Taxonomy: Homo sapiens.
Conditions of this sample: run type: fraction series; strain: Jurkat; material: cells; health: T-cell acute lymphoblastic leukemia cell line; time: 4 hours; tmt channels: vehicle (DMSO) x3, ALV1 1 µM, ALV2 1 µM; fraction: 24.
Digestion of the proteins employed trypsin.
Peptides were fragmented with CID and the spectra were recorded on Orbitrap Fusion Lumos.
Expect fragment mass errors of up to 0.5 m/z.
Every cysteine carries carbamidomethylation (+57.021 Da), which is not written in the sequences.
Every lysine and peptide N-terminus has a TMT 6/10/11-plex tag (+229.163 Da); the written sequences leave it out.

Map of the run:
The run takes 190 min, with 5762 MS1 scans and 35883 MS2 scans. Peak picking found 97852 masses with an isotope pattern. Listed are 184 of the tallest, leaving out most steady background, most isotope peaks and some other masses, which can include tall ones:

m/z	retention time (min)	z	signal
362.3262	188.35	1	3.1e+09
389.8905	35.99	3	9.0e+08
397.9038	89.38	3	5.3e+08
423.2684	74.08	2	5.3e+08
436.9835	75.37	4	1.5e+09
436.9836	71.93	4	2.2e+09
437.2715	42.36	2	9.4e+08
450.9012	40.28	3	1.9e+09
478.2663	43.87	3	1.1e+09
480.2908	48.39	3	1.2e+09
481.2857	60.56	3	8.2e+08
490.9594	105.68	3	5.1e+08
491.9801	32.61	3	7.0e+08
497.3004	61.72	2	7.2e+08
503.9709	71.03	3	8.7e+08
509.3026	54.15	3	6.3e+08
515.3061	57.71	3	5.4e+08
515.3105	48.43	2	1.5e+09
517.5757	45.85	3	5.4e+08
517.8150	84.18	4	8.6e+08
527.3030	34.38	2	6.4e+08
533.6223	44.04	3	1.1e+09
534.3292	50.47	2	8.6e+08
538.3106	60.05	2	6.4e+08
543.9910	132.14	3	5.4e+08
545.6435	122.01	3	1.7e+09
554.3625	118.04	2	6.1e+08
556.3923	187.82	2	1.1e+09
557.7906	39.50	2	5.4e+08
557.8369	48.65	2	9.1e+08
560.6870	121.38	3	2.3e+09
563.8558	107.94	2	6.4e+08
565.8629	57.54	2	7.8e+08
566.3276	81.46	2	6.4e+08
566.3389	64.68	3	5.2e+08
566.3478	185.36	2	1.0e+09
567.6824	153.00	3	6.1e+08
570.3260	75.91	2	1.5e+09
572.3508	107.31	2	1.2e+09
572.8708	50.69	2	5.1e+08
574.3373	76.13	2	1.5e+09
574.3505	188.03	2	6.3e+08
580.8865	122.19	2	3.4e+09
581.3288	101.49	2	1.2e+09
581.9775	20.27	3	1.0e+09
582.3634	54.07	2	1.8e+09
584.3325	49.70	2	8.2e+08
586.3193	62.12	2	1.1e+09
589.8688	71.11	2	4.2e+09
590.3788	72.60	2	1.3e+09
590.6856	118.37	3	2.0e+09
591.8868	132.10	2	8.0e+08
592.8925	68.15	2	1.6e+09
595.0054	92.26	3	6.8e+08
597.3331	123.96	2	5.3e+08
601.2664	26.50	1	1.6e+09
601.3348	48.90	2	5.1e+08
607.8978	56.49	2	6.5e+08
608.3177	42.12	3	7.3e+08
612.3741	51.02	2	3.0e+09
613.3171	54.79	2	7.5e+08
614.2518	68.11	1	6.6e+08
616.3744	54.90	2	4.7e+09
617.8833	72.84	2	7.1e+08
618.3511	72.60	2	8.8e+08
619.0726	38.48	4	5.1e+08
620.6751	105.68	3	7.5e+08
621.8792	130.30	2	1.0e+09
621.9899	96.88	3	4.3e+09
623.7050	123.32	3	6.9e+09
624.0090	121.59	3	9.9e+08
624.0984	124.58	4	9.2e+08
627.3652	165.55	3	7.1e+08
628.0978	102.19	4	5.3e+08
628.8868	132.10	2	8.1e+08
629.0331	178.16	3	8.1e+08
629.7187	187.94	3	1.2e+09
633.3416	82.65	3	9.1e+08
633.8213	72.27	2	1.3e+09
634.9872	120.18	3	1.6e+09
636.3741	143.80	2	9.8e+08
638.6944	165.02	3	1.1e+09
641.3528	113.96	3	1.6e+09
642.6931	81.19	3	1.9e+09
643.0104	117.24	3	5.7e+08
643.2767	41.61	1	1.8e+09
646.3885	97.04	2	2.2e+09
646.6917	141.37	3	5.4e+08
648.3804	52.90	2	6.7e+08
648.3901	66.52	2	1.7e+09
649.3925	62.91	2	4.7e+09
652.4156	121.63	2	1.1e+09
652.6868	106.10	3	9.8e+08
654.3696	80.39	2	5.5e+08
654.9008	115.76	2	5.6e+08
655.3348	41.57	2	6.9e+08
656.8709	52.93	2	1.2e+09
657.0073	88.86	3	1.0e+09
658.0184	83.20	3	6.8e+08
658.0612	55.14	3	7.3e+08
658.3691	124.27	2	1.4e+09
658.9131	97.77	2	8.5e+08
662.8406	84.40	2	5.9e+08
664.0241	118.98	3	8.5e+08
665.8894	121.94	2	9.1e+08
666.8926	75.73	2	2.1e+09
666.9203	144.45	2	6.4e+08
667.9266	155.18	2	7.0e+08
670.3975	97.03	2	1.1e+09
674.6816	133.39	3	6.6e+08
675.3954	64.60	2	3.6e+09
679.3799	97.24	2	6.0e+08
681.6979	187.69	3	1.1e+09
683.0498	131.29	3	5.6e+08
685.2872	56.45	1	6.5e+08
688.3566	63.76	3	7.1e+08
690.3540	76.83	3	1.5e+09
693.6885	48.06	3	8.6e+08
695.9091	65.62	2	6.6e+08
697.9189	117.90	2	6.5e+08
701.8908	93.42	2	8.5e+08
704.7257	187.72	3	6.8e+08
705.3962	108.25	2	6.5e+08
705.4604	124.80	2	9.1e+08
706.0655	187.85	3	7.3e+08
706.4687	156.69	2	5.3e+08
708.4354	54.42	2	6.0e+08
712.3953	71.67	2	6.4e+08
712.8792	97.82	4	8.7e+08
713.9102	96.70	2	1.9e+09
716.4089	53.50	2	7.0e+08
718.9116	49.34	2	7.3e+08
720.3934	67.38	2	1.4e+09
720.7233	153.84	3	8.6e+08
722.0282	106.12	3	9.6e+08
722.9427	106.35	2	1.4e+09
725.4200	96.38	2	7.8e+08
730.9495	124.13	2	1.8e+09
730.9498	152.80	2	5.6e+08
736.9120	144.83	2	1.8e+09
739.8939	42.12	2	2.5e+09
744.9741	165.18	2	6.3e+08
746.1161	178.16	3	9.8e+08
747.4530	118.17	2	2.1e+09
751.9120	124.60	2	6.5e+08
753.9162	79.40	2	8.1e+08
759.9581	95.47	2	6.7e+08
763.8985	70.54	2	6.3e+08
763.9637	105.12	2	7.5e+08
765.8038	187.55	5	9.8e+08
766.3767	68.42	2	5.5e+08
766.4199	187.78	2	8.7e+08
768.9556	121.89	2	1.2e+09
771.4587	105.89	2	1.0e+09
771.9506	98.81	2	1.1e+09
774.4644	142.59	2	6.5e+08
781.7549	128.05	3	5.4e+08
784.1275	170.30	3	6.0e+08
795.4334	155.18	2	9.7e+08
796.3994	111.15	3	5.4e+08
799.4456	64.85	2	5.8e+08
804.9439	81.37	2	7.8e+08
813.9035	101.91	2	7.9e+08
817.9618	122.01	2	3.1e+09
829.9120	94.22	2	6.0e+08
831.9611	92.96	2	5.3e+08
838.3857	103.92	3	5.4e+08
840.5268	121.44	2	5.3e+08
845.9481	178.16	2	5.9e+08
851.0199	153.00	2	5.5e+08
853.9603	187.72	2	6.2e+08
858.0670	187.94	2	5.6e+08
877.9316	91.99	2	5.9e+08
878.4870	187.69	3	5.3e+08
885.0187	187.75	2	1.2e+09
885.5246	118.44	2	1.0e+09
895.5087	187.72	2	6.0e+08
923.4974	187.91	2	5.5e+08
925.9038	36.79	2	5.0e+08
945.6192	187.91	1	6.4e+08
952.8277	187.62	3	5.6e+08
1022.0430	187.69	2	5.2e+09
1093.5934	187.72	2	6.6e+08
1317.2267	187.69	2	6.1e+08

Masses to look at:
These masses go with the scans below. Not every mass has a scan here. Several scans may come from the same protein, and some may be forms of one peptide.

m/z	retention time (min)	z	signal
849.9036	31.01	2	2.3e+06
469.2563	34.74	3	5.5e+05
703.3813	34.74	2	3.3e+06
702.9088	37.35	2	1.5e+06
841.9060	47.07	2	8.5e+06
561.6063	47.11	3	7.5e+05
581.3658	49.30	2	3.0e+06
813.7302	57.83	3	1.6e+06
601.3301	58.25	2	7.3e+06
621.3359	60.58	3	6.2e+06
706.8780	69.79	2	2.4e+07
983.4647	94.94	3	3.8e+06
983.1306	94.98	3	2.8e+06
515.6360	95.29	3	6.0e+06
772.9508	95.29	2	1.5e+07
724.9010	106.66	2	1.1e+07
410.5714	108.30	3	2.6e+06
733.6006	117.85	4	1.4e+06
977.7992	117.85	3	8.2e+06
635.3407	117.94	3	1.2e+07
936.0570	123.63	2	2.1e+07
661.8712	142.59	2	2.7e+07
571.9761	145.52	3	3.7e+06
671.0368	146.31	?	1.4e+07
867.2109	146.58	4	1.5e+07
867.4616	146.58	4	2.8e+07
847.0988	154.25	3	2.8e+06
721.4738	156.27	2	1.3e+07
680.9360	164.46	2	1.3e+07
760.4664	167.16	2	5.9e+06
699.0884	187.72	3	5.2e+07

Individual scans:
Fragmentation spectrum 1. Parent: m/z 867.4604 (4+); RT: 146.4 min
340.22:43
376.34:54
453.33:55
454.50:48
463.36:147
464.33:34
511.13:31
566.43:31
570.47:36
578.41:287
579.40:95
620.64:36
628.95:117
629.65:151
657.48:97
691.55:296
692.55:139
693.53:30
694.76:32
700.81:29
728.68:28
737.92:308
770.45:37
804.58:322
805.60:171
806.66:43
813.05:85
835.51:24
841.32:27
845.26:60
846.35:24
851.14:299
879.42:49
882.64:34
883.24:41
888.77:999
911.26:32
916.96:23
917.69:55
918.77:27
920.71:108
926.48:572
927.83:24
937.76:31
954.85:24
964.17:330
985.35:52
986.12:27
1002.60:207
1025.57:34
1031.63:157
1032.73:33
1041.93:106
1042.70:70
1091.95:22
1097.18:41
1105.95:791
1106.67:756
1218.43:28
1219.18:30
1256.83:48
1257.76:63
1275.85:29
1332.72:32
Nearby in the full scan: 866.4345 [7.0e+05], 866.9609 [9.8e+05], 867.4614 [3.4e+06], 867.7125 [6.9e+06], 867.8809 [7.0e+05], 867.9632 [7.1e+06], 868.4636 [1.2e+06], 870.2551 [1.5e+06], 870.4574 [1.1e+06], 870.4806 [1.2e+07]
Annotated peaks: y1 = 376.34; y2 = 463.36; y2 iso1 = 464.33; y3 = 578.41; y3 iso1 = 579.40; y9++ = 628.95; b4 = 657.48; y4 = 691.55; y4 iso1 = 692.55; b5 = 770.45; y5 = 804.58; y5 iso1 = 805.60; y6 = 917.69; y6 iso1 = 918.77; y7 = 1031.63; y7 iso1 = 1032.73; b16++ = 1041.93; b17++ = 1105.95; y9 = 1256.83
Hits:
#1 AVQELHLSCGYTHQDLQPQNILIDSK as its M+1 isotope, weak
#2 AVQELHLSCGYTHQ[+0.9840]DLQPQNILIDSK, very weak
From: 2-5A-dependent ribonuclease (RNASEL, Q05823), if the peptide is right

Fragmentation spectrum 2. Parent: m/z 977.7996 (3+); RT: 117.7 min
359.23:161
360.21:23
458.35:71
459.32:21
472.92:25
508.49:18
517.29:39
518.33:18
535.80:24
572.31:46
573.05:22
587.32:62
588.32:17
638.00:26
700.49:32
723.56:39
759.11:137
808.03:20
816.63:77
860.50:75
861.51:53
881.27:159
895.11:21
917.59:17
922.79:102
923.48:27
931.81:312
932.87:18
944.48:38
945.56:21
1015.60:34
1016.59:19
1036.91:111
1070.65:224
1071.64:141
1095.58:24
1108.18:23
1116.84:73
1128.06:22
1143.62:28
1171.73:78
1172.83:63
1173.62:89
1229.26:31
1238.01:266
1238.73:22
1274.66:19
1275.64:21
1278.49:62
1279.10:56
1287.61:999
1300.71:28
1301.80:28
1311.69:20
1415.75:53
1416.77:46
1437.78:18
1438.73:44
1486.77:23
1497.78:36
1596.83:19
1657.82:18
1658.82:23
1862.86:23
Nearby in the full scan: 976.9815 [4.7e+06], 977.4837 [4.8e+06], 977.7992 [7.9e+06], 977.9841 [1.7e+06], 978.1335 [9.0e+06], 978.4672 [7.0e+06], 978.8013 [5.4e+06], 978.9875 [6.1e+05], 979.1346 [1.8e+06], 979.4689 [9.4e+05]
Annotated peaks: y3 = 359.23; y3 iso1 = 360.21; y4 = 458.35; y4 iso1 = 459.32; b6++ = 472.92; y9++ = 535.80; b8++ = 572.31; y5 = 587.32; y5 iso1 = 588.32; b9++ = 638.00; y6 = 700.49; b11++ = 723.56; b12++ = 759.11; b13++ = 816.63; y7 = 860.50; y7 iso1 = 861.51; b14++ = 881.27; y16++ = 895.11; b15-H2O++ or b15-NH3++ = 922.79; b15++ = 931.81; b6 = 944.48; b6 iso1 = 945.56; b7 = 1015.60; b7 iso1 = 1016.59; b17++ = 1036.91; y9 = 1070.65; y9 iso1 = 1071.64; b18++ = 1116.84; b8 = 1143.62; y10 = 1171.73; y10 iso1 = 1172.83; b20++ = 1238.01; y22-H2O++ = 1238.73; b9 = 1274.66; y11 = 1300.71; y11 iso1 = 1301.80; y12 = 1415.75; y12 iso1 = 1416.77; y13 = 1486.77; y15 = 1657.82
Hits:
#1 AHDYEVAQMGNADETPICLEVPSR, very strong
From: Pogo transposable element with KRAB domain (POGK, Q9P215)

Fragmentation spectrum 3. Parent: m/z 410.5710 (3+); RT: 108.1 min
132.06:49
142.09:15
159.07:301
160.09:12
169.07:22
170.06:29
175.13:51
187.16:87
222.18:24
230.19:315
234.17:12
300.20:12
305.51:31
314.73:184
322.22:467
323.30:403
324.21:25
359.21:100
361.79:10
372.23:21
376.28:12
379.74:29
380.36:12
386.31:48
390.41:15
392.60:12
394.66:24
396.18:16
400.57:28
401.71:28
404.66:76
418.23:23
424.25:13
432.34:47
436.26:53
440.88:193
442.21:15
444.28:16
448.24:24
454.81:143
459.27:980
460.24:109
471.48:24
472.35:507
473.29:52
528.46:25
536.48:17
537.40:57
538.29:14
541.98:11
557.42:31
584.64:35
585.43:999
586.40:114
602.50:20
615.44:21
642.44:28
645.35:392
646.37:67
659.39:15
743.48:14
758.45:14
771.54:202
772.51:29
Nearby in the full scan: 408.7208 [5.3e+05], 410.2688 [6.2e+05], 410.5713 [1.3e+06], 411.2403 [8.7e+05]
Annotated peaks: immonium W = 159.07; y1 = 175.13; y3++ = 230.19; y2 = 322.22; b1 = 359.21; y5++ = 379.74; b4++ = 386.31; y6++ = 436.26; b5++ = 454.81; y3 = 459.27; y3 iso1 = 460.24; b2 = 472.35; b2 iso1 = 473.29; b6++ = 528.46; a3 = 557.42; b3 = 585.43; b3 iso1 = 586.40; y4 = 645.35; y4 iso1 = 646.37; y5 = 758.45; b4 = 771.54; b4 iso1 = 772.51
Hits:
#1 ELLWHFR, very strong
From: Phosphatidylinositol 4,5-bisphosphate 3-kinase catalytic subunit gamma isoform (PIK3CG, P48736)

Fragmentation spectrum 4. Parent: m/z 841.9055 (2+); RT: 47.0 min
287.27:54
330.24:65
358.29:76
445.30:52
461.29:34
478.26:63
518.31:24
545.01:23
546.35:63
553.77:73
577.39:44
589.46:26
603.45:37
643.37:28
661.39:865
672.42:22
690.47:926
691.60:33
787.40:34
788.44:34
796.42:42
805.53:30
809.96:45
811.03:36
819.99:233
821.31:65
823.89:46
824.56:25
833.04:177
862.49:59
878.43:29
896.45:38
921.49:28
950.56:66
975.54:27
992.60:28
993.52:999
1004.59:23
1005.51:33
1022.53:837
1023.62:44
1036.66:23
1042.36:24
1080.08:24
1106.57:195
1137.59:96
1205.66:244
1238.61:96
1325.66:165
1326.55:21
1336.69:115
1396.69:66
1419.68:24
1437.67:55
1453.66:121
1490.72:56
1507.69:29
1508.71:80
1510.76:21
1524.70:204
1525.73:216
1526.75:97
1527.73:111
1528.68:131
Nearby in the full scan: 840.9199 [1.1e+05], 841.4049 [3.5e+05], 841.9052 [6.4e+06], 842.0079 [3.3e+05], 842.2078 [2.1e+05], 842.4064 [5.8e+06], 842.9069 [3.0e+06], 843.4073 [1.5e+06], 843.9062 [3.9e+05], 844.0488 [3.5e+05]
Annotated peaks: b1 = 287.27; b2 = 358.29; b3 = 445.30; y4-NH3 = 461.29; y4 = 478.26; a4 = 518.31; b4 = 546.35; y5 = 577.39; b5-H2O = 643.37; b5 = 661.39; y6-H2O = 672.42; y6 = 690.47; y6 iso1 = 691.60; y7-H2O = 787.40; y7 = 805.53; b6 = 821.31; p-H2O++ = 833.04; y8 = 862.49; b7 = 878.43; b8-H2O = 975.54; b8 = 993.52; y9-H2O = 1004.59; y9-NH3 = 1005.51; y9 = 1022.53; y9 iso1 = 1023.62; b9 = 1106.57; y10 = 1137.59; b10 = 1205.66; y11 = 1238.61; y12 = 1325.66; y12 iso1 = 1326.55; b11 = 1336.69; y13 = 1396.69; b12-H2O = 1419.68; b12 = 1437.67; b13-H2O = 1490.72; b13 = 1508.71
Hits:
#1 GASTDCGDLVMTAR, very strong
From: 2-5A-dependent ribonuclease (RNASEL, Q05823)

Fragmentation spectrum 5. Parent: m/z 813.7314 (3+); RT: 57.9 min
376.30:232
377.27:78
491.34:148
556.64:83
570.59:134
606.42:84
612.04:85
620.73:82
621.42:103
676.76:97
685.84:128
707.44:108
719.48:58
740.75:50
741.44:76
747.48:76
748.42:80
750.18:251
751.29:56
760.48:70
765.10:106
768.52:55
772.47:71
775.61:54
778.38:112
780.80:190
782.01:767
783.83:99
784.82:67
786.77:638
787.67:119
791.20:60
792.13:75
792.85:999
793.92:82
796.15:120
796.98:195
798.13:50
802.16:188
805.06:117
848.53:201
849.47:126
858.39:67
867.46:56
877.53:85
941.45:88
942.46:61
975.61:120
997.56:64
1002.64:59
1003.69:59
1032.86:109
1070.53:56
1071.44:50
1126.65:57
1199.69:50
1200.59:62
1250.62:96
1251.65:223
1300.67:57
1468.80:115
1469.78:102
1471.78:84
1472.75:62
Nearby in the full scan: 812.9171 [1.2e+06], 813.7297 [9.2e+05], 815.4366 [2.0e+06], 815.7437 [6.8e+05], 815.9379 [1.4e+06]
Annotated peaks: y1 = 376.30; y1 iso1 = 377.27; y2 = 491.34; b8++ = 570.59; y3 = 606.42; b9-H2O++ = 612.04; b9++ = 620.73; b10++ = 685.84; y4 = 707.44; b4 = 747.48; b11++ = 750.18; b5 = 848.53; b5 iso1 = 849.47; y6 = 941.45; y6 iso1 = 942.46; b7 = 1002.64; b16++ or y16-NH3++ = 1032.86; y7 = 1070.53; y8 = 1199.69; y9 = 1300.67
Hits:
#1 ELFQTPGHTEESM[+15.9949]TDDK, very strong
From: Proliferation marker protein Ki-67 (MKI67, P46013)

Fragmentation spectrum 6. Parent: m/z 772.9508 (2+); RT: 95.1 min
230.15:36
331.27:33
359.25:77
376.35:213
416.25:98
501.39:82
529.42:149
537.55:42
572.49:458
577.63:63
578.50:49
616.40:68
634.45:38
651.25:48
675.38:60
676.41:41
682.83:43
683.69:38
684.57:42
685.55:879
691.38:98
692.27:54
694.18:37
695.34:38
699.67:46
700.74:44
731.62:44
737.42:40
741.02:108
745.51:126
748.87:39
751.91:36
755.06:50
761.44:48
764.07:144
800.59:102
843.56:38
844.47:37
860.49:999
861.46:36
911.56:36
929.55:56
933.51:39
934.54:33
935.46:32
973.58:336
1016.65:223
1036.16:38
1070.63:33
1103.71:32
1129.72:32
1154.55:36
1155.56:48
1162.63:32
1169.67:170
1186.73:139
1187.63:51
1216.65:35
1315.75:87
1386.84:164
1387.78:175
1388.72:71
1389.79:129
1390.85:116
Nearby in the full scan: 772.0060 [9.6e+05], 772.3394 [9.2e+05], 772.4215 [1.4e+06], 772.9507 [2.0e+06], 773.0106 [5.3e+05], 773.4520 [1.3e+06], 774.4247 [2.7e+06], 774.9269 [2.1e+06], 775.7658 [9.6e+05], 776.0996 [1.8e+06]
Annotated peaks: a1 = 331.27; b1 = 359.25; y1 = 376.35; b2 = 416.25; a3 = 501.39; b3 = 529.42; y3 = 572.49; b4 = 616.40; y4 = 685.55; b5 = 745.51; p-H2O++ = 764.07; y5 = 800.59; b6 = 860.49; b6 iso1 = 861.46; y6-H2O = 911.56; y6 = 929.55; b7 = 973.58; y7 = 1016.65; b8 = 1070.63; y8 = 1129.72; b9 = 1169.67; y9 = 1186.73; y9 iso1 = 1187.63
Hits:
#1 EGISEDLPVK, very strong
From: E3 ubiquitin-protein ligase MYCBP2 (MYCBP2, O75592)

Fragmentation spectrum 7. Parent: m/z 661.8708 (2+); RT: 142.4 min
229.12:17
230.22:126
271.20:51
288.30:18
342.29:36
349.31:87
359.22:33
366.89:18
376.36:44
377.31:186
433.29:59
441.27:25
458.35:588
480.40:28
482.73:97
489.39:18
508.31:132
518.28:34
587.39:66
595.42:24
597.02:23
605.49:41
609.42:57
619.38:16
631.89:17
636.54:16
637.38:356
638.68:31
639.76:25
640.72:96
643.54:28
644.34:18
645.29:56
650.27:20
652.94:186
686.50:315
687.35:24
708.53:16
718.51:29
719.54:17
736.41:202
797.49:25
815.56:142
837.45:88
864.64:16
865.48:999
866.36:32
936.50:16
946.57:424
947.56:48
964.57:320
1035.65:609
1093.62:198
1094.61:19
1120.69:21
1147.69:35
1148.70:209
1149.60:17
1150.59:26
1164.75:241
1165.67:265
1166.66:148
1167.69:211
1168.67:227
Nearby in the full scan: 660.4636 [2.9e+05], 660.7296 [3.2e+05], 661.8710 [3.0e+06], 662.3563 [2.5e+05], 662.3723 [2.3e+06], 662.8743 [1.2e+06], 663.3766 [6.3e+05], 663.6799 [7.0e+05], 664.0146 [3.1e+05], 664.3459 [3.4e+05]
Annotated peaks: y2-NH3 = 271.20; y2 = 288.30; y3-NH3 = 342.29; a1 = 349.31; y3 = 359.22; b1 = 377.31; y4-NH3 = 441.27; y4 = 458.35; a2 = 480.40; b2 = 508.31; y5 = 587.39; a3 = 609.42; b3-H2O = 619.38; b3 = 637.38; p-H2O++ = 652.94; y6 = 686.50; y6 iso1 = 687.35; b4-H2O = 718.51; b4-H2O iso1 = 719.54; b4 = 736.41; y7-H2O = 797.49; y7 = 815.56; b5 = 865.48; b5 iso1 = 866.36; y8 = 946.57; b6 = 964.57; b7 = 1035.65; a8 = 1120.69; b8 = 1148.70; b8 iso1 = 1149.60
Hits:
#1 FMEVEVAIR, very strong
From: Exportin-T (XPOT, O43592)

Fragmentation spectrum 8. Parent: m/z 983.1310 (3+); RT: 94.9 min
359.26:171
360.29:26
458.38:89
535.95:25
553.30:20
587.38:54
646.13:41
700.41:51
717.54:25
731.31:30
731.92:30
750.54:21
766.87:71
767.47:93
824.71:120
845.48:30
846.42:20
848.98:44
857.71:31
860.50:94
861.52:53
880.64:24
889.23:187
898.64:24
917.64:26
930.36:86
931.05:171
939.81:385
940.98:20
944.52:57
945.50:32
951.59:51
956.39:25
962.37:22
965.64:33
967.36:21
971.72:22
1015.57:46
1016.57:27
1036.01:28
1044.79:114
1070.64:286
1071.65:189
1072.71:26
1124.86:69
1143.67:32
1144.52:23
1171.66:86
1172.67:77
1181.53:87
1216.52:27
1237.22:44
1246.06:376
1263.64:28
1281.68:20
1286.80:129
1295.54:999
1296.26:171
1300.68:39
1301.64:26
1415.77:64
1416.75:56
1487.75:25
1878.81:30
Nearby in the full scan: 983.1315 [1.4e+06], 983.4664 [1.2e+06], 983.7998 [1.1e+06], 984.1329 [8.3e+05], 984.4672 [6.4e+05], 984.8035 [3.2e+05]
Against scan 2, the neutral mass is about 15.99 Da heavier. The peaks in common include that scan's y5, y6, y7, y9, y9++, y10, y11 and y12. Moved by the same mass, divided by the ion's charge: scan 2's b11++ to 731.31, b12++ to 766.87, b13++ to 824.71, b14++ to 889.23, b15++ to 939.81.
Annotated peaks: y3 = 359.26; y3 iso1 = 360.29; y4 = 458.38; y9++ = 535.95; b3 = 553.30; y5 = 587.38; y6 = 700.41; b11++ = 731.31; b12++ = 766.87; b13++ = 824.71; b5 = 845.48; b5 iso1 = 846.42; y7 = 860.50; y7 iso1 = 861.52; b14++ = 889.23; b15-H2O++ = 930.36; b15++ = 939.81; b6 = 944.52; b6 iso1 = 945.50; b7 = 1015.57; b7 iso1 = 1016.57; b17++ = 1044.79; y9 = 1070.64; y9 iso1 = 1071.65; b8 = 1143.67; b8 iso1 = 1144.52; y10 = 1171.66; y10 iso1 = 1172.67; b19++ = 1181.53; b20++ = 1246.06; b21++ = 1295.54; y11 = 1300.68; y11 iso1 = 1301.64; y12 = 1415.77; y12 iso1 = 1416.75
Hits:
#1 AHDYEVAQM[+15.9949]GNADETPICLEVPSR, very strong
From: Pogo transposable element with KRAB domain (POGK, Q9P215)

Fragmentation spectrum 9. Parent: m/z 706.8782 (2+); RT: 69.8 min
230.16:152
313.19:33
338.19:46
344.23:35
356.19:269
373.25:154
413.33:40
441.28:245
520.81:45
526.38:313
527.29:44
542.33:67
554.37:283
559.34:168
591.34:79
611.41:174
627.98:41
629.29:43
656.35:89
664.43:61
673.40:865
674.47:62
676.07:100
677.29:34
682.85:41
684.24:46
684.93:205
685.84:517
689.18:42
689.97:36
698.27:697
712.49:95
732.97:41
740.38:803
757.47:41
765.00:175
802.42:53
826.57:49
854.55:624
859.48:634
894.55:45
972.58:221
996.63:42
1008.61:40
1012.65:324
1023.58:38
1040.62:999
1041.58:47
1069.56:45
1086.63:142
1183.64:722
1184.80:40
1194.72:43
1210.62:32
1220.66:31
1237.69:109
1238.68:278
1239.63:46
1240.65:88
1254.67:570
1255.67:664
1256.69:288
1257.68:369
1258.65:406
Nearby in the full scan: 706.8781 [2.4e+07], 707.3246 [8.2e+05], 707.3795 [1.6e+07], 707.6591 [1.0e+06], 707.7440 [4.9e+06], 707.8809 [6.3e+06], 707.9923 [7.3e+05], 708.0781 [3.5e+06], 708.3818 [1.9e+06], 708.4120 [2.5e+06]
Annotated peaks: y3-NH3 = 356.19; y3 = 373.25; a2 = 413.33; b2 = 441.28; a3 = 526.38; y4-NH3 = 542.33; b3 = 554.37; y4 = 559.34; b4 = 611.41; y5-NH3 = 656.35; y5 = 673.40; y5 iso1 = 674.47; p-H2O++ = 698.27; a5 = 712.49; b5 = 740.38; y6 = 802.42; a6 = 826.57; b6 = 854.55; y7 = 859.48; y8 = 972.58; b7-NH3 = 1023.58; b7 = 1040.62; b7 iso1 = 1041.58; y9-NH3 = 1069.56; y9 = 1086.63; a9 = 1210.62; b9-H2O = 1220.66; b9 = 1238.68; b9 iso1 = 1239.63
Hits:
#1 PNIGENWPTR, very strong
From: RNA helicase aquarius (AQR, O60306)

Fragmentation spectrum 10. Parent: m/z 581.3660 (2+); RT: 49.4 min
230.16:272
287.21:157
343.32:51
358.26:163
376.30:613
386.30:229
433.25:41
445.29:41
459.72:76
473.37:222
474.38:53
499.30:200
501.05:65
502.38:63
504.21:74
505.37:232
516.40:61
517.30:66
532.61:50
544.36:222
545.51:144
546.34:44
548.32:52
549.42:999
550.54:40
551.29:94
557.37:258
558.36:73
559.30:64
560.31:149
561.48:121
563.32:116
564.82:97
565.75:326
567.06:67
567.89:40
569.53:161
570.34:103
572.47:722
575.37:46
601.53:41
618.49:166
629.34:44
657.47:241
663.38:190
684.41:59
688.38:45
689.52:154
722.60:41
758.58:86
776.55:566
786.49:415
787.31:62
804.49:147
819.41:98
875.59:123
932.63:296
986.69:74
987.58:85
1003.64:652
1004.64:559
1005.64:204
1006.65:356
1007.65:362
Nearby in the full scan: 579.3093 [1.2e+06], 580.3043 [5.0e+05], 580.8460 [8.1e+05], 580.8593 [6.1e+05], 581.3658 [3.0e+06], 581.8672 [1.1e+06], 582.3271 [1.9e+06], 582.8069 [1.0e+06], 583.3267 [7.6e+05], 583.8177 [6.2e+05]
Annotated peaks: b1 = 287.21; a2 or y1-H2O = 358.26; y1 = 376.30; b2 = 386.30; a3 = 445.29; b3 = 473.37; b3 iso1 = 474.38; y2 = 505.37; a4 = 516.40; b4 = 544.36; p-H2O++ = 572.47; y3 = 618.49; b5 = 657.47; y4 = 689.52; y5-H2O or a6 = 758.58; y5 = 776.55; b6 = 786.49; b6 iso1 = 787.31; y6 = 875.59
Hits:
#1 GVSALEK, very strong
From: S-phase kinase-associated protein 2 (SKP2, Q13309)

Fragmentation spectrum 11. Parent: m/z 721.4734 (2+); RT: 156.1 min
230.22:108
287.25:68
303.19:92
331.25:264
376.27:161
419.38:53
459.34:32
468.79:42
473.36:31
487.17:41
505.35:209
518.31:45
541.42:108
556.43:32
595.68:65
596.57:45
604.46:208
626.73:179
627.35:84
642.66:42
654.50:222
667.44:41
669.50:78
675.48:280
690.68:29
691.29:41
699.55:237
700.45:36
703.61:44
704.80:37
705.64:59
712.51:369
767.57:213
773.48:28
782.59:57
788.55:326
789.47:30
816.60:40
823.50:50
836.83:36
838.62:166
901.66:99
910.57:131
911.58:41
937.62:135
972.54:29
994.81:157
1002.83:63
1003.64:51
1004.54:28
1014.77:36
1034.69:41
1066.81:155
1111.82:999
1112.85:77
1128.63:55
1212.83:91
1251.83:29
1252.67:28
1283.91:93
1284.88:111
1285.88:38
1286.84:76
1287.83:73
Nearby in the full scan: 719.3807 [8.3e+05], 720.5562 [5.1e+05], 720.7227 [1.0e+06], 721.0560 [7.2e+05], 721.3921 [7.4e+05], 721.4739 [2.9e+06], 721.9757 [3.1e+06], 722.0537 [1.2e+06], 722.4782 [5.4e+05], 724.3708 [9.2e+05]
Annotated peaks: a1 = 303.19; b1 = 331.25; y1 = 376.27; y2 = 505.35; b3 = 541.42; y8++ = 556.43; y3 = 604.46; b4 = 654.50; y4 = 675.48; p-H2O++ = 712.51; b5 = 767.57; y5 = 788.55; y5 iso1 = 789.47; b6 = 838.62; y6 = 901.66; b7 = 937.62; y7 = 1014.77; b8 = 1066.81; y8 = 1111.82; y8 iso1 = 1112.85
Hits:
#1 TPLILAVEK, very strong
From: 2-5A-dependent ribonuclease (RNASEL, Q05823)

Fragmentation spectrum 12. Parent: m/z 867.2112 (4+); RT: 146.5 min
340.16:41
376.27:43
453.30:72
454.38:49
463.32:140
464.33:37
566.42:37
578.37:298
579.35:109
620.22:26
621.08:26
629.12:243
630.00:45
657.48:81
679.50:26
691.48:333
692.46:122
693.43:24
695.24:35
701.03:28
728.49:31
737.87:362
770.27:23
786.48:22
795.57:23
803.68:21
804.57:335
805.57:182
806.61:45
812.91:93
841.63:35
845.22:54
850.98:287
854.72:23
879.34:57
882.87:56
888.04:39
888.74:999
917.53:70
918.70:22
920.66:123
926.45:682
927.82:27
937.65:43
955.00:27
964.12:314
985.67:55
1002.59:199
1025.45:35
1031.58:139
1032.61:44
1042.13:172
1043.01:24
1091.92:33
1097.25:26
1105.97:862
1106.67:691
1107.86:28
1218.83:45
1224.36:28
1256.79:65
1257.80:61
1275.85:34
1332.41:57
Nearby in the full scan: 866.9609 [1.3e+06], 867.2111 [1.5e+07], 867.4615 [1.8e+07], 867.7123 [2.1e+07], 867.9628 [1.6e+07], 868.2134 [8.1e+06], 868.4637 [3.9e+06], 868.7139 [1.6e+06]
Annotated peaks: y1 = 376.27; y2 = 463.32; y2 iso1 = 464.33; y3 = 578.37; y3 iso1 = 579.35; y9++ = 629.12; b4 = 657.48; y4 = 691.48; y4 iso1 = 692.46; y5-H2O = 786.48; y5 = 804.57; y5 iso1 = 805.57; y6 = 917.53; y6 iso1 = 918.70; b7-H2O = 1002.59; y7 = 1031.58; b17++ = 1105.97; y9 = 1256.79; y9 iso1 = 1257.80
Hits:
#1 AVQELHLSCGYTHQDLQPQNILIDSK, very strong
From: 2-5A-dependent ribonuclease (RNASEL, Q05823)

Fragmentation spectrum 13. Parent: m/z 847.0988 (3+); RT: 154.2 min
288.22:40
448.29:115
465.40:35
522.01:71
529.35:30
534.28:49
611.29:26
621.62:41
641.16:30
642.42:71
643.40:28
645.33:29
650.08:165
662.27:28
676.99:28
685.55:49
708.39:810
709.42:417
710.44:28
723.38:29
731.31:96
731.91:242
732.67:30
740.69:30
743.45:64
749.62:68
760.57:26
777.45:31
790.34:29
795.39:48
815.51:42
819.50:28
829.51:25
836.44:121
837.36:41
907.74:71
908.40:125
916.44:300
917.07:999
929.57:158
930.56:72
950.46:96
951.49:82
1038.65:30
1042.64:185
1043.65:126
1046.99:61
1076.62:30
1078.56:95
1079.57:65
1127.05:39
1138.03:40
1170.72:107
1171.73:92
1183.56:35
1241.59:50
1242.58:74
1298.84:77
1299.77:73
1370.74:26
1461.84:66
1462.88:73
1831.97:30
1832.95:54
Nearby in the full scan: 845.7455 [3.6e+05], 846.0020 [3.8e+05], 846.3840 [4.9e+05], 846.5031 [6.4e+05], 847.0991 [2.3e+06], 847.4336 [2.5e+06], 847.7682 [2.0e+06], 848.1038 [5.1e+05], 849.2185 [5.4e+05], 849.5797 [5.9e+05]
Annotated peaks: y2 = 288.22; y3 = 448.29; b3 = 529.35; y4 = 611.29; y9++ = 621.62; b4 = 642.42; b4 iso1 = 643.40; b10++ = 650.08; y10++ = 685.55; y5 = 708.39; y5 iso1 = 709.42; b11++ = 731.31; b5 = 743.45; y11++ = 749.62; b12++ = 795.39; y6-NH3 = 819.50; y6 = 836.44; y6 iso1 = 837.36; b14++ = 916.44; b7 = 929.57; b7 iso1 = 930.56; y7 = 950.46; b8 = 1042.64; b8 iso1 = 1043.65; y8 = 1078.56; y8 iso1 = 1079.57; b9 = 1170.72; b9 iso1 = 1171.73; y9 = 1241.59; b10 = 1298.84; b10 iso1 = 1299.77; b11 = 1461.84; b11 iso1 = 1462.88; b14 = 1831.97
Hits:
#1 VAEITGEIQQYQNQPYCLR, very strong
From: Son of sevenless homolog 1 (SOS1, Q07889) (or a close relative)

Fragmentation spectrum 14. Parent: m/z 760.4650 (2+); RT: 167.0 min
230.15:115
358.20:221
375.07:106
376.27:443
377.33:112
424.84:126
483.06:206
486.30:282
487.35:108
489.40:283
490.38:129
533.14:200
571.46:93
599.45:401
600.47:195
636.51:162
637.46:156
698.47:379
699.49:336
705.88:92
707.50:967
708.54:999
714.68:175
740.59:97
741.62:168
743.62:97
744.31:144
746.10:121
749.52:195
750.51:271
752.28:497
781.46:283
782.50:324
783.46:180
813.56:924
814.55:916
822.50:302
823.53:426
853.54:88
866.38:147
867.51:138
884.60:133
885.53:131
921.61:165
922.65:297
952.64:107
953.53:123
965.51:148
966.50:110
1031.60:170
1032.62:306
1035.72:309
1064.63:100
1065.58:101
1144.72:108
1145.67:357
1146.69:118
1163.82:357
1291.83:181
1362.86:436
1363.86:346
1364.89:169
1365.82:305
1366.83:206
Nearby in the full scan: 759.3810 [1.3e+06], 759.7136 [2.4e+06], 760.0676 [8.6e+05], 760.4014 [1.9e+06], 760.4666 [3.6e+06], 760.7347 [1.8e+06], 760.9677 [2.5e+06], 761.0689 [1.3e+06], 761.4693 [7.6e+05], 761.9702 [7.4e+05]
Annotated peaks: b1 = 358.20; y1 = 376.27; y1 iso1 = 377.33; b2 = 486.30; b2 iso1 = 487.35; y2 = 489.40; a3 = 571.46; b3 = 599.45; b3 iso1 = 600.47; y3 = 636.51; b4 = 698.47; y4 = 707.50; b5 = 813.56; y5 = 822.50; b6 = 884.60; y6 = 921.61; b7 = 1031.60; b8 = 1144.72; y8-NH3 = 1145.67; y8-NH3 iso1 = 1146.69
Hits:
#1 QQLVDAFLK, very strong
From: Fanconi-associated nuclease 1 (FAN1, Q9Y2M0)

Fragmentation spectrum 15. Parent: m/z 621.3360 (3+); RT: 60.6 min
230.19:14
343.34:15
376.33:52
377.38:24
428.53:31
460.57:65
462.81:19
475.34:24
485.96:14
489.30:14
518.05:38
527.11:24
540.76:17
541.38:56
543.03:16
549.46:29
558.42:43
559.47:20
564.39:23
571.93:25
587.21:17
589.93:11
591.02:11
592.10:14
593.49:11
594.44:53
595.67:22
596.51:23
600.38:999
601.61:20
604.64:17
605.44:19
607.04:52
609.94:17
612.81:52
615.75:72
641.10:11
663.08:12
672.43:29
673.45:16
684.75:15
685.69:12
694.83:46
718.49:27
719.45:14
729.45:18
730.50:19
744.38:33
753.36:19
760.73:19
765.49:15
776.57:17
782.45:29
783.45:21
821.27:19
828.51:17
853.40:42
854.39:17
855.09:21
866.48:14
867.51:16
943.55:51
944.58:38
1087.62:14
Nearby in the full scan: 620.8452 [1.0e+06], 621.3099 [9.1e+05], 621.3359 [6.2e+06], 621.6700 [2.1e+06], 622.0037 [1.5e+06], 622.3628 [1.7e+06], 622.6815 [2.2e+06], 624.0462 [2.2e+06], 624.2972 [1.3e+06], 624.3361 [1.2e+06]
Annotated peaks: y1 = 376.33; y2 = 475.34; y6++ = 518.05; y7-H2O++ = 558.42; b4 = 672.43; b4 iso1 = 673.45; y4 = 782.45; b7 = 943.55; b7 iso1 = 944.58
Hits:
#1 ILSEGVDHCM[+15.9949]VK, very strong
From: E3 ubiquitin-protein ligase MYCBP2 (MYCBP2, O75592)

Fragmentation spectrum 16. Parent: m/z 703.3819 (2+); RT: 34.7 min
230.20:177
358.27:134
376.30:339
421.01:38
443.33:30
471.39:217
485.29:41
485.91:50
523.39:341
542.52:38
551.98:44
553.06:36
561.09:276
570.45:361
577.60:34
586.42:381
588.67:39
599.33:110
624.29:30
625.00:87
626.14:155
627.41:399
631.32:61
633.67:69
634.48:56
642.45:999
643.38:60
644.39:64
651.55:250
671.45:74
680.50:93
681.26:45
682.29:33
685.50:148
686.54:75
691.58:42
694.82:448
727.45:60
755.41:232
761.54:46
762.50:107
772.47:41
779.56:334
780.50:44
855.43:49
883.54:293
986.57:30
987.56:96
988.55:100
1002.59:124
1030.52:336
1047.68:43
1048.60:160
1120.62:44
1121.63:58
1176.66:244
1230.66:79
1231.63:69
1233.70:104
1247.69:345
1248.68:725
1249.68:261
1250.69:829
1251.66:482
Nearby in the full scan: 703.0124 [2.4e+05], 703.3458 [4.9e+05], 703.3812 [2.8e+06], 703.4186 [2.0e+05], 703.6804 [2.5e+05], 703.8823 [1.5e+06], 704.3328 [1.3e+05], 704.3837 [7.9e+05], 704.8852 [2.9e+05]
Annotated peaks: y1-H2O = 358.27; y1 = 376.30; y2 = 523.39; a3 = 599.33; b3 = 627.41; y3 = 651.55; p-H2O++ = 694.82; a4 = 727.45; b4 = 755.41; y4-H2O = 761.54; y4-NH3 = 762.50; y4 = 779.56; y4 iso1 = 780.50; a5 = 855.43; b5 = 883.54; a6 = 1002.59; b6 = 1030.52
Hits:
#1 FYSQQM[+15.9949]K, strong
From: Son of sevenless homolog 1 (SOS1, Q07889)

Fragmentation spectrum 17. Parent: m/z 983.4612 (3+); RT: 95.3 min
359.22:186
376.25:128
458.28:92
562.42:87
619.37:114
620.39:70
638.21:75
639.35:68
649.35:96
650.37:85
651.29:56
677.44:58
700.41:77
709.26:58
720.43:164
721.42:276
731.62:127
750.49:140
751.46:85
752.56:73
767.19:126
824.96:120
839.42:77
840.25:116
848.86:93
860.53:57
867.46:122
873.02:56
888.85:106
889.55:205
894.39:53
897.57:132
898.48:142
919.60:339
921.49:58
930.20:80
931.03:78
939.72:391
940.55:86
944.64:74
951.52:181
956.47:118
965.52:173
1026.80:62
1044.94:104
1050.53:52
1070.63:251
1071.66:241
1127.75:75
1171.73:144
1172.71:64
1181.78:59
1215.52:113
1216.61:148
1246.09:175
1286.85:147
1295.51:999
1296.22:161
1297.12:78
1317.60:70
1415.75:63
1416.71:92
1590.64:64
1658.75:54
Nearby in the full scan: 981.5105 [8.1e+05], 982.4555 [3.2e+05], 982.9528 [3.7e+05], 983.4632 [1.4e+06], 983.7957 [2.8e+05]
Against scan 8, the neutral mass is about 0.99 Da heavier. Shared peaks include that scan's b21++, y3, y4, y6, y7, y9, y10 and y12.
Annotated peaks: y3 = 359.22; y4 = 458.28; y6 = 700.41; b13++ = 824.96; y7 = 860.53; b14++ = 889.55; y16-H2O++ = 894.39; b15++ = 939.72; b6 = 944.64; y8-NH3 = 956.47; b17++ = 1044.94; y9 = 1070.63; y10 = 1171.73; y10 iso1 = 1172.71; b19++ = 1181.78; b20++ = 1246.09; b21-H2O++ = 1286.85; b21++ = 1295.51; y12 = 1415.75; y15 = 1658.75
Hits:
#1 AHDYEVAQM[+15.9949]GN[+0.9840]ADETPICLEVPSR, moderate
#2 AHDYEVAQ[+0.9840]M[+15.9949]GNADETPICLEVPSR, very weak
These differ only in where the modification sits.
From: Pogo transposable element with KRAB domain (POGK, Q9P215)

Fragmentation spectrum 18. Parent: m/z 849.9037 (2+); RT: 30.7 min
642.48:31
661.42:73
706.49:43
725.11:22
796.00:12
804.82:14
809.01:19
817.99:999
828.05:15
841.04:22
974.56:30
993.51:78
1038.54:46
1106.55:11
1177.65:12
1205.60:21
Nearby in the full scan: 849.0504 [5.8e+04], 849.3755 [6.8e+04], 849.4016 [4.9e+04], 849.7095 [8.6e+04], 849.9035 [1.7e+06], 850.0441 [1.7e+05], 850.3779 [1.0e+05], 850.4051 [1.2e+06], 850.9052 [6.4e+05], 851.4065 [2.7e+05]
Relative to scan 4, the neutral mass is about 16.00 Da heavier. The peaks in common include scan 4's b5, b8, b9 and b10. Moved by the same mass: scan 4's y6 to 706.49, y9 to 1038.54.
Annotated peaks: b5 = 661.42; y6 = 706.49; p-H2O++ = 841.04; b8 = 993.51; y9 = 1038.54; b9 = 1106.55; b10 = 1205.60
Hits:
#1 GASTDCGDLVM[+15.9949]TAR, strong
From: 2-5A-dependent ribonuclease (RNASEL, Q05823)

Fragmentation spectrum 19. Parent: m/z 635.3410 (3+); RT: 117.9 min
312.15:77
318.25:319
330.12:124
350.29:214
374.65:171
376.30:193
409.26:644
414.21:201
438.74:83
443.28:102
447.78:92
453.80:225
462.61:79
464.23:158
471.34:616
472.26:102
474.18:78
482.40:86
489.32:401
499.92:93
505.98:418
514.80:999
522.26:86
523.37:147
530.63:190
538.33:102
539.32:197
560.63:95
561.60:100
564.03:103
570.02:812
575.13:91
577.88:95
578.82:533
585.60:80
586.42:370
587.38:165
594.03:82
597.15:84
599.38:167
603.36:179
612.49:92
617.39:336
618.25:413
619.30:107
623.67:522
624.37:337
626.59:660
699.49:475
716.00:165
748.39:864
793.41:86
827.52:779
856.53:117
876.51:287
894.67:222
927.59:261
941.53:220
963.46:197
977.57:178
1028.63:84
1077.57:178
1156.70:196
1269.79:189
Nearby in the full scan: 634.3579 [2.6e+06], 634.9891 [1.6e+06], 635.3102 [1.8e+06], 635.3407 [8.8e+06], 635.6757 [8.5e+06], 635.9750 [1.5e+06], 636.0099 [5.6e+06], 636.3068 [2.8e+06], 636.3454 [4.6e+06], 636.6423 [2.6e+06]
Annotated peaks: y5++ = 318.25; y3 = 409.26; y7++ = 438.74; b6++ = 471.34; y8-NH3++ = 474.18; y8++ = 482.40; b7-H2O++ = 505.98; b7++ = 514.80; y4 = 538.33; y9++ = 539.32; b8-H2O++ = 570.02; b8++ = 578.82; b3 = 586.42; b3 iso1 = 587.38; y10++ = 603.36; b9-H2O++ = 626.59; b4 = 699.49; y6 = 748.39; b5 = 827.52; b13-H2O++ = 856.53; y7 = 876.51; b6 = 941.53; y8 = 963.46; b7 = 1028.63; y9 = 1077.57; b8 = 1156.70; b9 = 1269.79
Hits:
#1 LENLQNSQLPESFR, very strong
From: Phosphatidylinositol 4,5-bisphosphate 3-kinase catalytic subunit gamma isoform (PIK3CG, P48736)

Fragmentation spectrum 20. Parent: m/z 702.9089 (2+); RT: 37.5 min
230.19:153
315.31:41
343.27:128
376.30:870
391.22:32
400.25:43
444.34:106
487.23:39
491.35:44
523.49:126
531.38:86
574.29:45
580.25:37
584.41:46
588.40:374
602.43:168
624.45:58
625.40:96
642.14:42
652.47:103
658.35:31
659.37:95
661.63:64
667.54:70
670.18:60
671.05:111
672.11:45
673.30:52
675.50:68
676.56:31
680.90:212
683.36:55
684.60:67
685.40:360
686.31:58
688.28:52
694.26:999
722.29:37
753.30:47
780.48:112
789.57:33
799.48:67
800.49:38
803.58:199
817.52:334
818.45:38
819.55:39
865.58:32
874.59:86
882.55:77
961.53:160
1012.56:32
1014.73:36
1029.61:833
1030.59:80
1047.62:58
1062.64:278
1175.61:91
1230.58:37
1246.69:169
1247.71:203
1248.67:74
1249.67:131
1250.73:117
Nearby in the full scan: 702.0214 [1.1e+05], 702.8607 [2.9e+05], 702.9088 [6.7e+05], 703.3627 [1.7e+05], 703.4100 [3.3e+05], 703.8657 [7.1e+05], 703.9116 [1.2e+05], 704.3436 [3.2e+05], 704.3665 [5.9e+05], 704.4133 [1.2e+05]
Annotated peaks: a1 = 315.31; b1 = 343.27; y1 = 376.30; b2 = 444.34; y2 = 491.35; b3 = 531.38; b4-H2O = 584.41; y3 = 588.40; b4 = 602.43; a5 = 675.50; y4-NH3 or b5-H2O = 685.40; p-H2O++ = 694.26; a6 = 789.57; b6-H2O = 799.48; y5 = 803.58; b6 = 817.52; b6 iso1 = 818.45; y6 = 874.59; y7 = 961.53; b8-NH3 = 1012.56; b8 = 1029.61; b8 iso1 = 1030.59; y8 = 1062.64
Hits:
#1 LTSATNPDK, very strong
From: Phosphatidylinositol 4,5-bisphosphate 3-kinase catalytic subunit gamma isoform (PIK3CG, P48736)

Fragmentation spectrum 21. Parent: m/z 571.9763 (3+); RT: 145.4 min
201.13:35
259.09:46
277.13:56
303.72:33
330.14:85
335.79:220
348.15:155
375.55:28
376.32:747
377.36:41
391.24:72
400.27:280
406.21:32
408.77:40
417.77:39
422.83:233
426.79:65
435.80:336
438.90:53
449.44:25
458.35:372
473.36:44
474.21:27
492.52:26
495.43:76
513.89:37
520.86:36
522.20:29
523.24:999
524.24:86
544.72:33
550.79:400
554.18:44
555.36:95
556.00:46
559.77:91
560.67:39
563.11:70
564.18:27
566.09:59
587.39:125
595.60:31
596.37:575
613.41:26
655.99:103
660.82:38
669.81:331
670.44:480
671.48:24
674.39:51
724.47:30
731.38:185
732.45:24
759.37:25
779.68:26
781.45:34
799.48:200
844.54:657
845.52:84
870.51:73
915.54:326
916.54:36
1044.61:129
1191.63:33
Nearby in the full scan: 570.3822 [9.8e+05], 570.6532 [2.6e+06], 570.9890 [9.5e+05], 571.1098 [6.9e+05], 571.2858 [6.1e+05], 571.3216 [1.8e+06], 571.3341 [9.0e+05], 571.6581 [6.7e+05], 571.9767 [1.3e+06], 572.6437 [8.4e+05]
Annotated peaks: y3++ = 335.79; y1 = 376.32; y1 iso1 = 377.36; y4++ = 400.27; b6++ = 422.83; y5-H2O++ = 426.79; y5++ = 435.80; b7-H2O++ = 449.44; b7++ = 458.35; y6++ = 492.52; b8-H2O++ = 513.89; y7++ = 520.86; b8++ or y2 = 523.24; y8-H2O++ = 555.36; b3 = 587.39; b9++ = 596.37; b10++ = 669.81; y3 = 670.44; y3 iso1 = 671.48; b4 = 674.39; b5 = 731.38; b5 iso1 = 732.45; y4-H2O = 781.45; y4 = 799.48; b6 = 844.54; b6 iso1 = 845.52; y5 = 870.51; b7 = 915.54; b7 iso1 = 916.54; b8 = 1044.61; b9 = 1191.63
Hits:
#1 EDLSGIAEM[+15.9949]FK, very strong
From: Proliferation marker protein Ki-67 (MKI67, P46013)

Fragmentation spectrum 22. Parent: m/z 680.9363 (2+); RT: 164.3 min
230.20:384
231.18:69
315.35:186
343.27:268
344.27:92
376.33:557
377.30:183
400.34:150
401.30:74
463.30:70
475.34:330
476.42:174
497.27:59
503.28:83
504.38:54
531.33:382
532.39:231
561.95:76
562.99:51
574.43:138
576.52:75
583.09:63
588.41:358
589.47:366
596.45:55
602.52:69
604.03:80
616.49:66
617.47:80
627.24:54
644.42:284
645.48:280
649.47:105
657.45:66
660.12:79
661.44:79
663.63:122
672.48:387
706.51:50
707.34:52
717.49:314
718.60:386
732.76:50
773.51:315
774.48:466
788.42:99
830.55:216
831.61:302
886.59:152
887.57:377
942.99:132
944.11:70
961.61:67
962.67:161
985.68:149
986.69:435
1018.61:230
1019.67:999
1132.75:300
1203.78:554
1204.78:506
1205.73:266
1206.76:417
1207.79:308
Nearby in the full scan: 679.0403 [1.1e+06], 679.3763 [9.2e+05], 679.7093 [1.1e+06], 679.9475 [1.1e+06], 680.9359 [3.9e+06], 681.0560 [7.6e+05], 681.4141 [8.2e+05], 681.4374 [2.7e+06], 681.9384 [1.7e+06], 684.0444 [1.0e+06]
Annotated peaks: a1 = 315.35; b1 = 343.27; y1 = 376.33; y1 iso1 = 377.30; b2 = 400.34; y2 = 475.34; a3 = 503.28; b3 = 531.33; y3 = 588.41; a4 = 616.49; b4 = 644.42; y4 = 717.49; b5 = 773.51; y5 = 830.55; b6 = 886.59; y6 = 961.61; b7 = 985.68; y7 = 1018.61
Hits:
#1 IGMIEIVK, very strong
From: Phosphatidylinositol 4,5-bisphosphate 3-kinase catalytic subunit gamma isoform (PIK3CG, P48736)

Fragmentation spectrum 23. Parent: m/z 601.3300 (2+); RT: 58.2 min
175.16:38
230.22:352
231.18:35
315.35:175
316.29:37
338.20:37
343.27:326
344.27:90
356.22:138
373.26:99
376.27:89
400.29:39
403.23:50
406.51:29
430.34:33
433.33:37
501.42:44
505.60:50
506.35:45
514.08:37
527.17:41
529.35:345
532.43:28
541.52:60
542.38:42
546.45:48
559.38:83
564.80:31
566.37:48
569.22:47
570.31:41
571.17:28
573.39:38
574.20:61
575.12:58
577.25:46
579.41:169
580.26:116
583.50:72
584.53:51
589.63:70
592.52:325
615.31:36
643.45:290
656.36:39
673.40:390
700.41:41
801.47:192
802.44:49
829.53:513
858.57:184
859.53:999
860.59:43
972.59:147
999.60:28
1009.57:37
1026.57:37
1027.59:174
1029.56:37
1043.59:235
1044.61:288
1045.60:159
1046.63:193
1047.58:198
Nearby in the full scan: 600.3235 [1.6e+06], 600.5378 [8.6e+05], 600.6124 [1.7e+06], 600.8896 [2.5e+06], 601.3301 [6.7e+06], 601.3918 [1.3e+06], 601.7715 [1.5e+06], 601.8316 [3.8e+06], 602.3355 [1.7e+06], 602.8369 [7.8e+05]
Compared with scan 9, the neutral mass is about 211.10 Da lighter. Shared peaks include that scan's y3, y4, y5 and y7. Moved by the same mass: that scan's b3 to 343.27 (b1 here), b4 to 400.29 (b2 here), b5 to 529.35 (b3 here), b6 to 643.45 (b4 here), b7 to 829.53 (b5 here).
Annotated peaks: y1 = 175.16; a1 = 315.35; b1 = 343.27; y3-NH3 = 356.22; y3 = 373.26; b2 = 400.29; y7++ = 430.34; a3 = 501.42; b3 = 529.35; y4 = 559.38; p-H2O++ = 592.52; b4 = 643.45; y5-NH3 = 656.36; y5 = 673.40; a5 = 801.47; b5 = 829.53; y7 = 859.53; y7 iso1 = 860.59; a7 = 999.60; b7-H2O = 1009.57; b7 = 1027.59
Hits:
#1 IGENWPTR, very strong
From: RNA helicase aquarius (AQR, O60306)

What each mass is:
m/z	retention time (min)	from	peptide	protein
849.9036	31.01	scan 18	GASTDCGDLVM[+15.9949]TAR	RNASEL
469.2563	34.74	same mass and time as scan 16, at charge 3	FYSQQM[+15.9949]K	SOS1
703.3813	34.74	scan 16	FYSQQM[+15.9949]K	SOS1
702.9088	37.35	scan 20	LTSATNPDK	PIK3CG
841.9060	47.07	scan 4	GASTDCGDLVMTAR	RNASEL
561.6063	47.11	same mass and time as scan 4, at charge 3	GASTDCGDLVMTAR	RNASEL
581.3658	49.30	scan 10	GVSALEK	SKP2
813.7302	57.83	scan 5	ELFQTPGHTEESM[+15.9949]TDDK	MKI67
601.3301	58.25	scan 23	IGENWPTR	AQR
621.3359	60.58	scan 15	ILSEGVDHCM[+15.9949]VK	MYCBP2
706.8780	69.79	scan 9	PNIGENWPTR	AQR
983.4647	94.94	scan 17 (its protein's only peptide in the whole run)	AHDYEVAQM[+15.9949]GN[+0.9840]ADETPICLEVPSR (site uncertain)	POGK (rests on one peptide)
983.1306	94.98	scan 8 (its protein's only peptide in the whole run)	AHDYEVAQM[+15.9949]GNADETPICLEVPSR	POGK (rests on one peptide)
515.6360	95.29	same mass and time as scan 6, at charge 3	EGISEDLPVK	MYCBP2
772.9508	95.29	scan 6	EGISEDLPVK	MYCBP2
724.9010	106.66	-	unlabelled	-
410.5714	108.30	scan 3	ELLWHFR	PIK3CG
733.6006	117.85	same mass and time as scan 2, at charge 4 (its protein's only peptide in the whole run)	AHDYEVAQMGNADETPICLEVPSR	POGK (rests on one peptide)
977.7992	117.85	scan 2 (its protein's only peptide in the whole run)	AHDYEVAQMGNADETPICLEVPSR	POGK (rests on one peptide)
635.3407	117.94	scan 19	LENLQNSQLPESFR	PIK3CG
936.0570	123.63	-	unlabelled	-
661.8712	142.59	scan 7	FMEVEVAIR	XPOT
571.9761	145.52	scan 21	EDLSGIAEM[+15.9949]FK	MKI67
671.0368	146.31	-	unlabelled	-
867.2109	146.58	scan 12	AVQELHLSCGYTHQDLQPQNILIDSK	RNASEL
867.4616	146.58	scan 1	AVQELHLSCGYTHQDLQPQNILIDSK as its M+1 isotope (only a guess)	RNASEL, if the peptide is right
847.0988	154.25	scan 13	VAEITGEIQQYQNQPYCLR	SOS1 (or a close relative)
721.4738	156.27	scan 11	TPLILAVEK	RNASEL
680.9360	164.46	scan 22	IGMIEIVK	PIK3CG
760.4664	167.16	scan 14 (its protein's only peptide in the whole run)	QQLVDAFLK	FAN1 (rests on one peptide)
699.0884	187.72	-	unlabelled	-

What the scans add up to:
- Scans 3, 19, 20 and 22: 4 peptides of Phosphatidylinositol 4,5-bisphosphate 3-kinase catalytic subunit gamma isoform (PIK3CG, P48736). These scans cover residues 502-510, 573-579, 771-784 and 876-883 of its 1102 residues.
- Scans 4, 11, 12 and 18: 3 peptides of 2-5A-dependent ribonuclease (RNASEL, Q05823). These scans cover residues 241-249, 296-309 and 471-496 of its 741 residues. Scan 1 may belong here too.
- Scans 5 and 21: 2 peptides of Proliferation marker protein Ki-67 (MKI67, P46013). These scans cover residues 750-760 and 1959-1975 of its 3256 residues.
- Scans 6 and 15: 2 peptides of E3 ubiquitin-protein ligase MYCBP2 (MYCBP2, O75592). These scans cover residues 1508-1519 and 3380-3389 of its 4678 residues.
- Scans 9 and 23: 2 peptides of RNA helicase aquarius (AQR, O60306). These scans cover residues 525-534 of its 1485 residues.
- Scans 13 and 16: 2 peptides of Son of sevenless homolog 1 (SOS1, Q07889). These scans cover residues 407-413 and 964-982 of its 1333 residues. 1 of the peptides could also come from a close relative.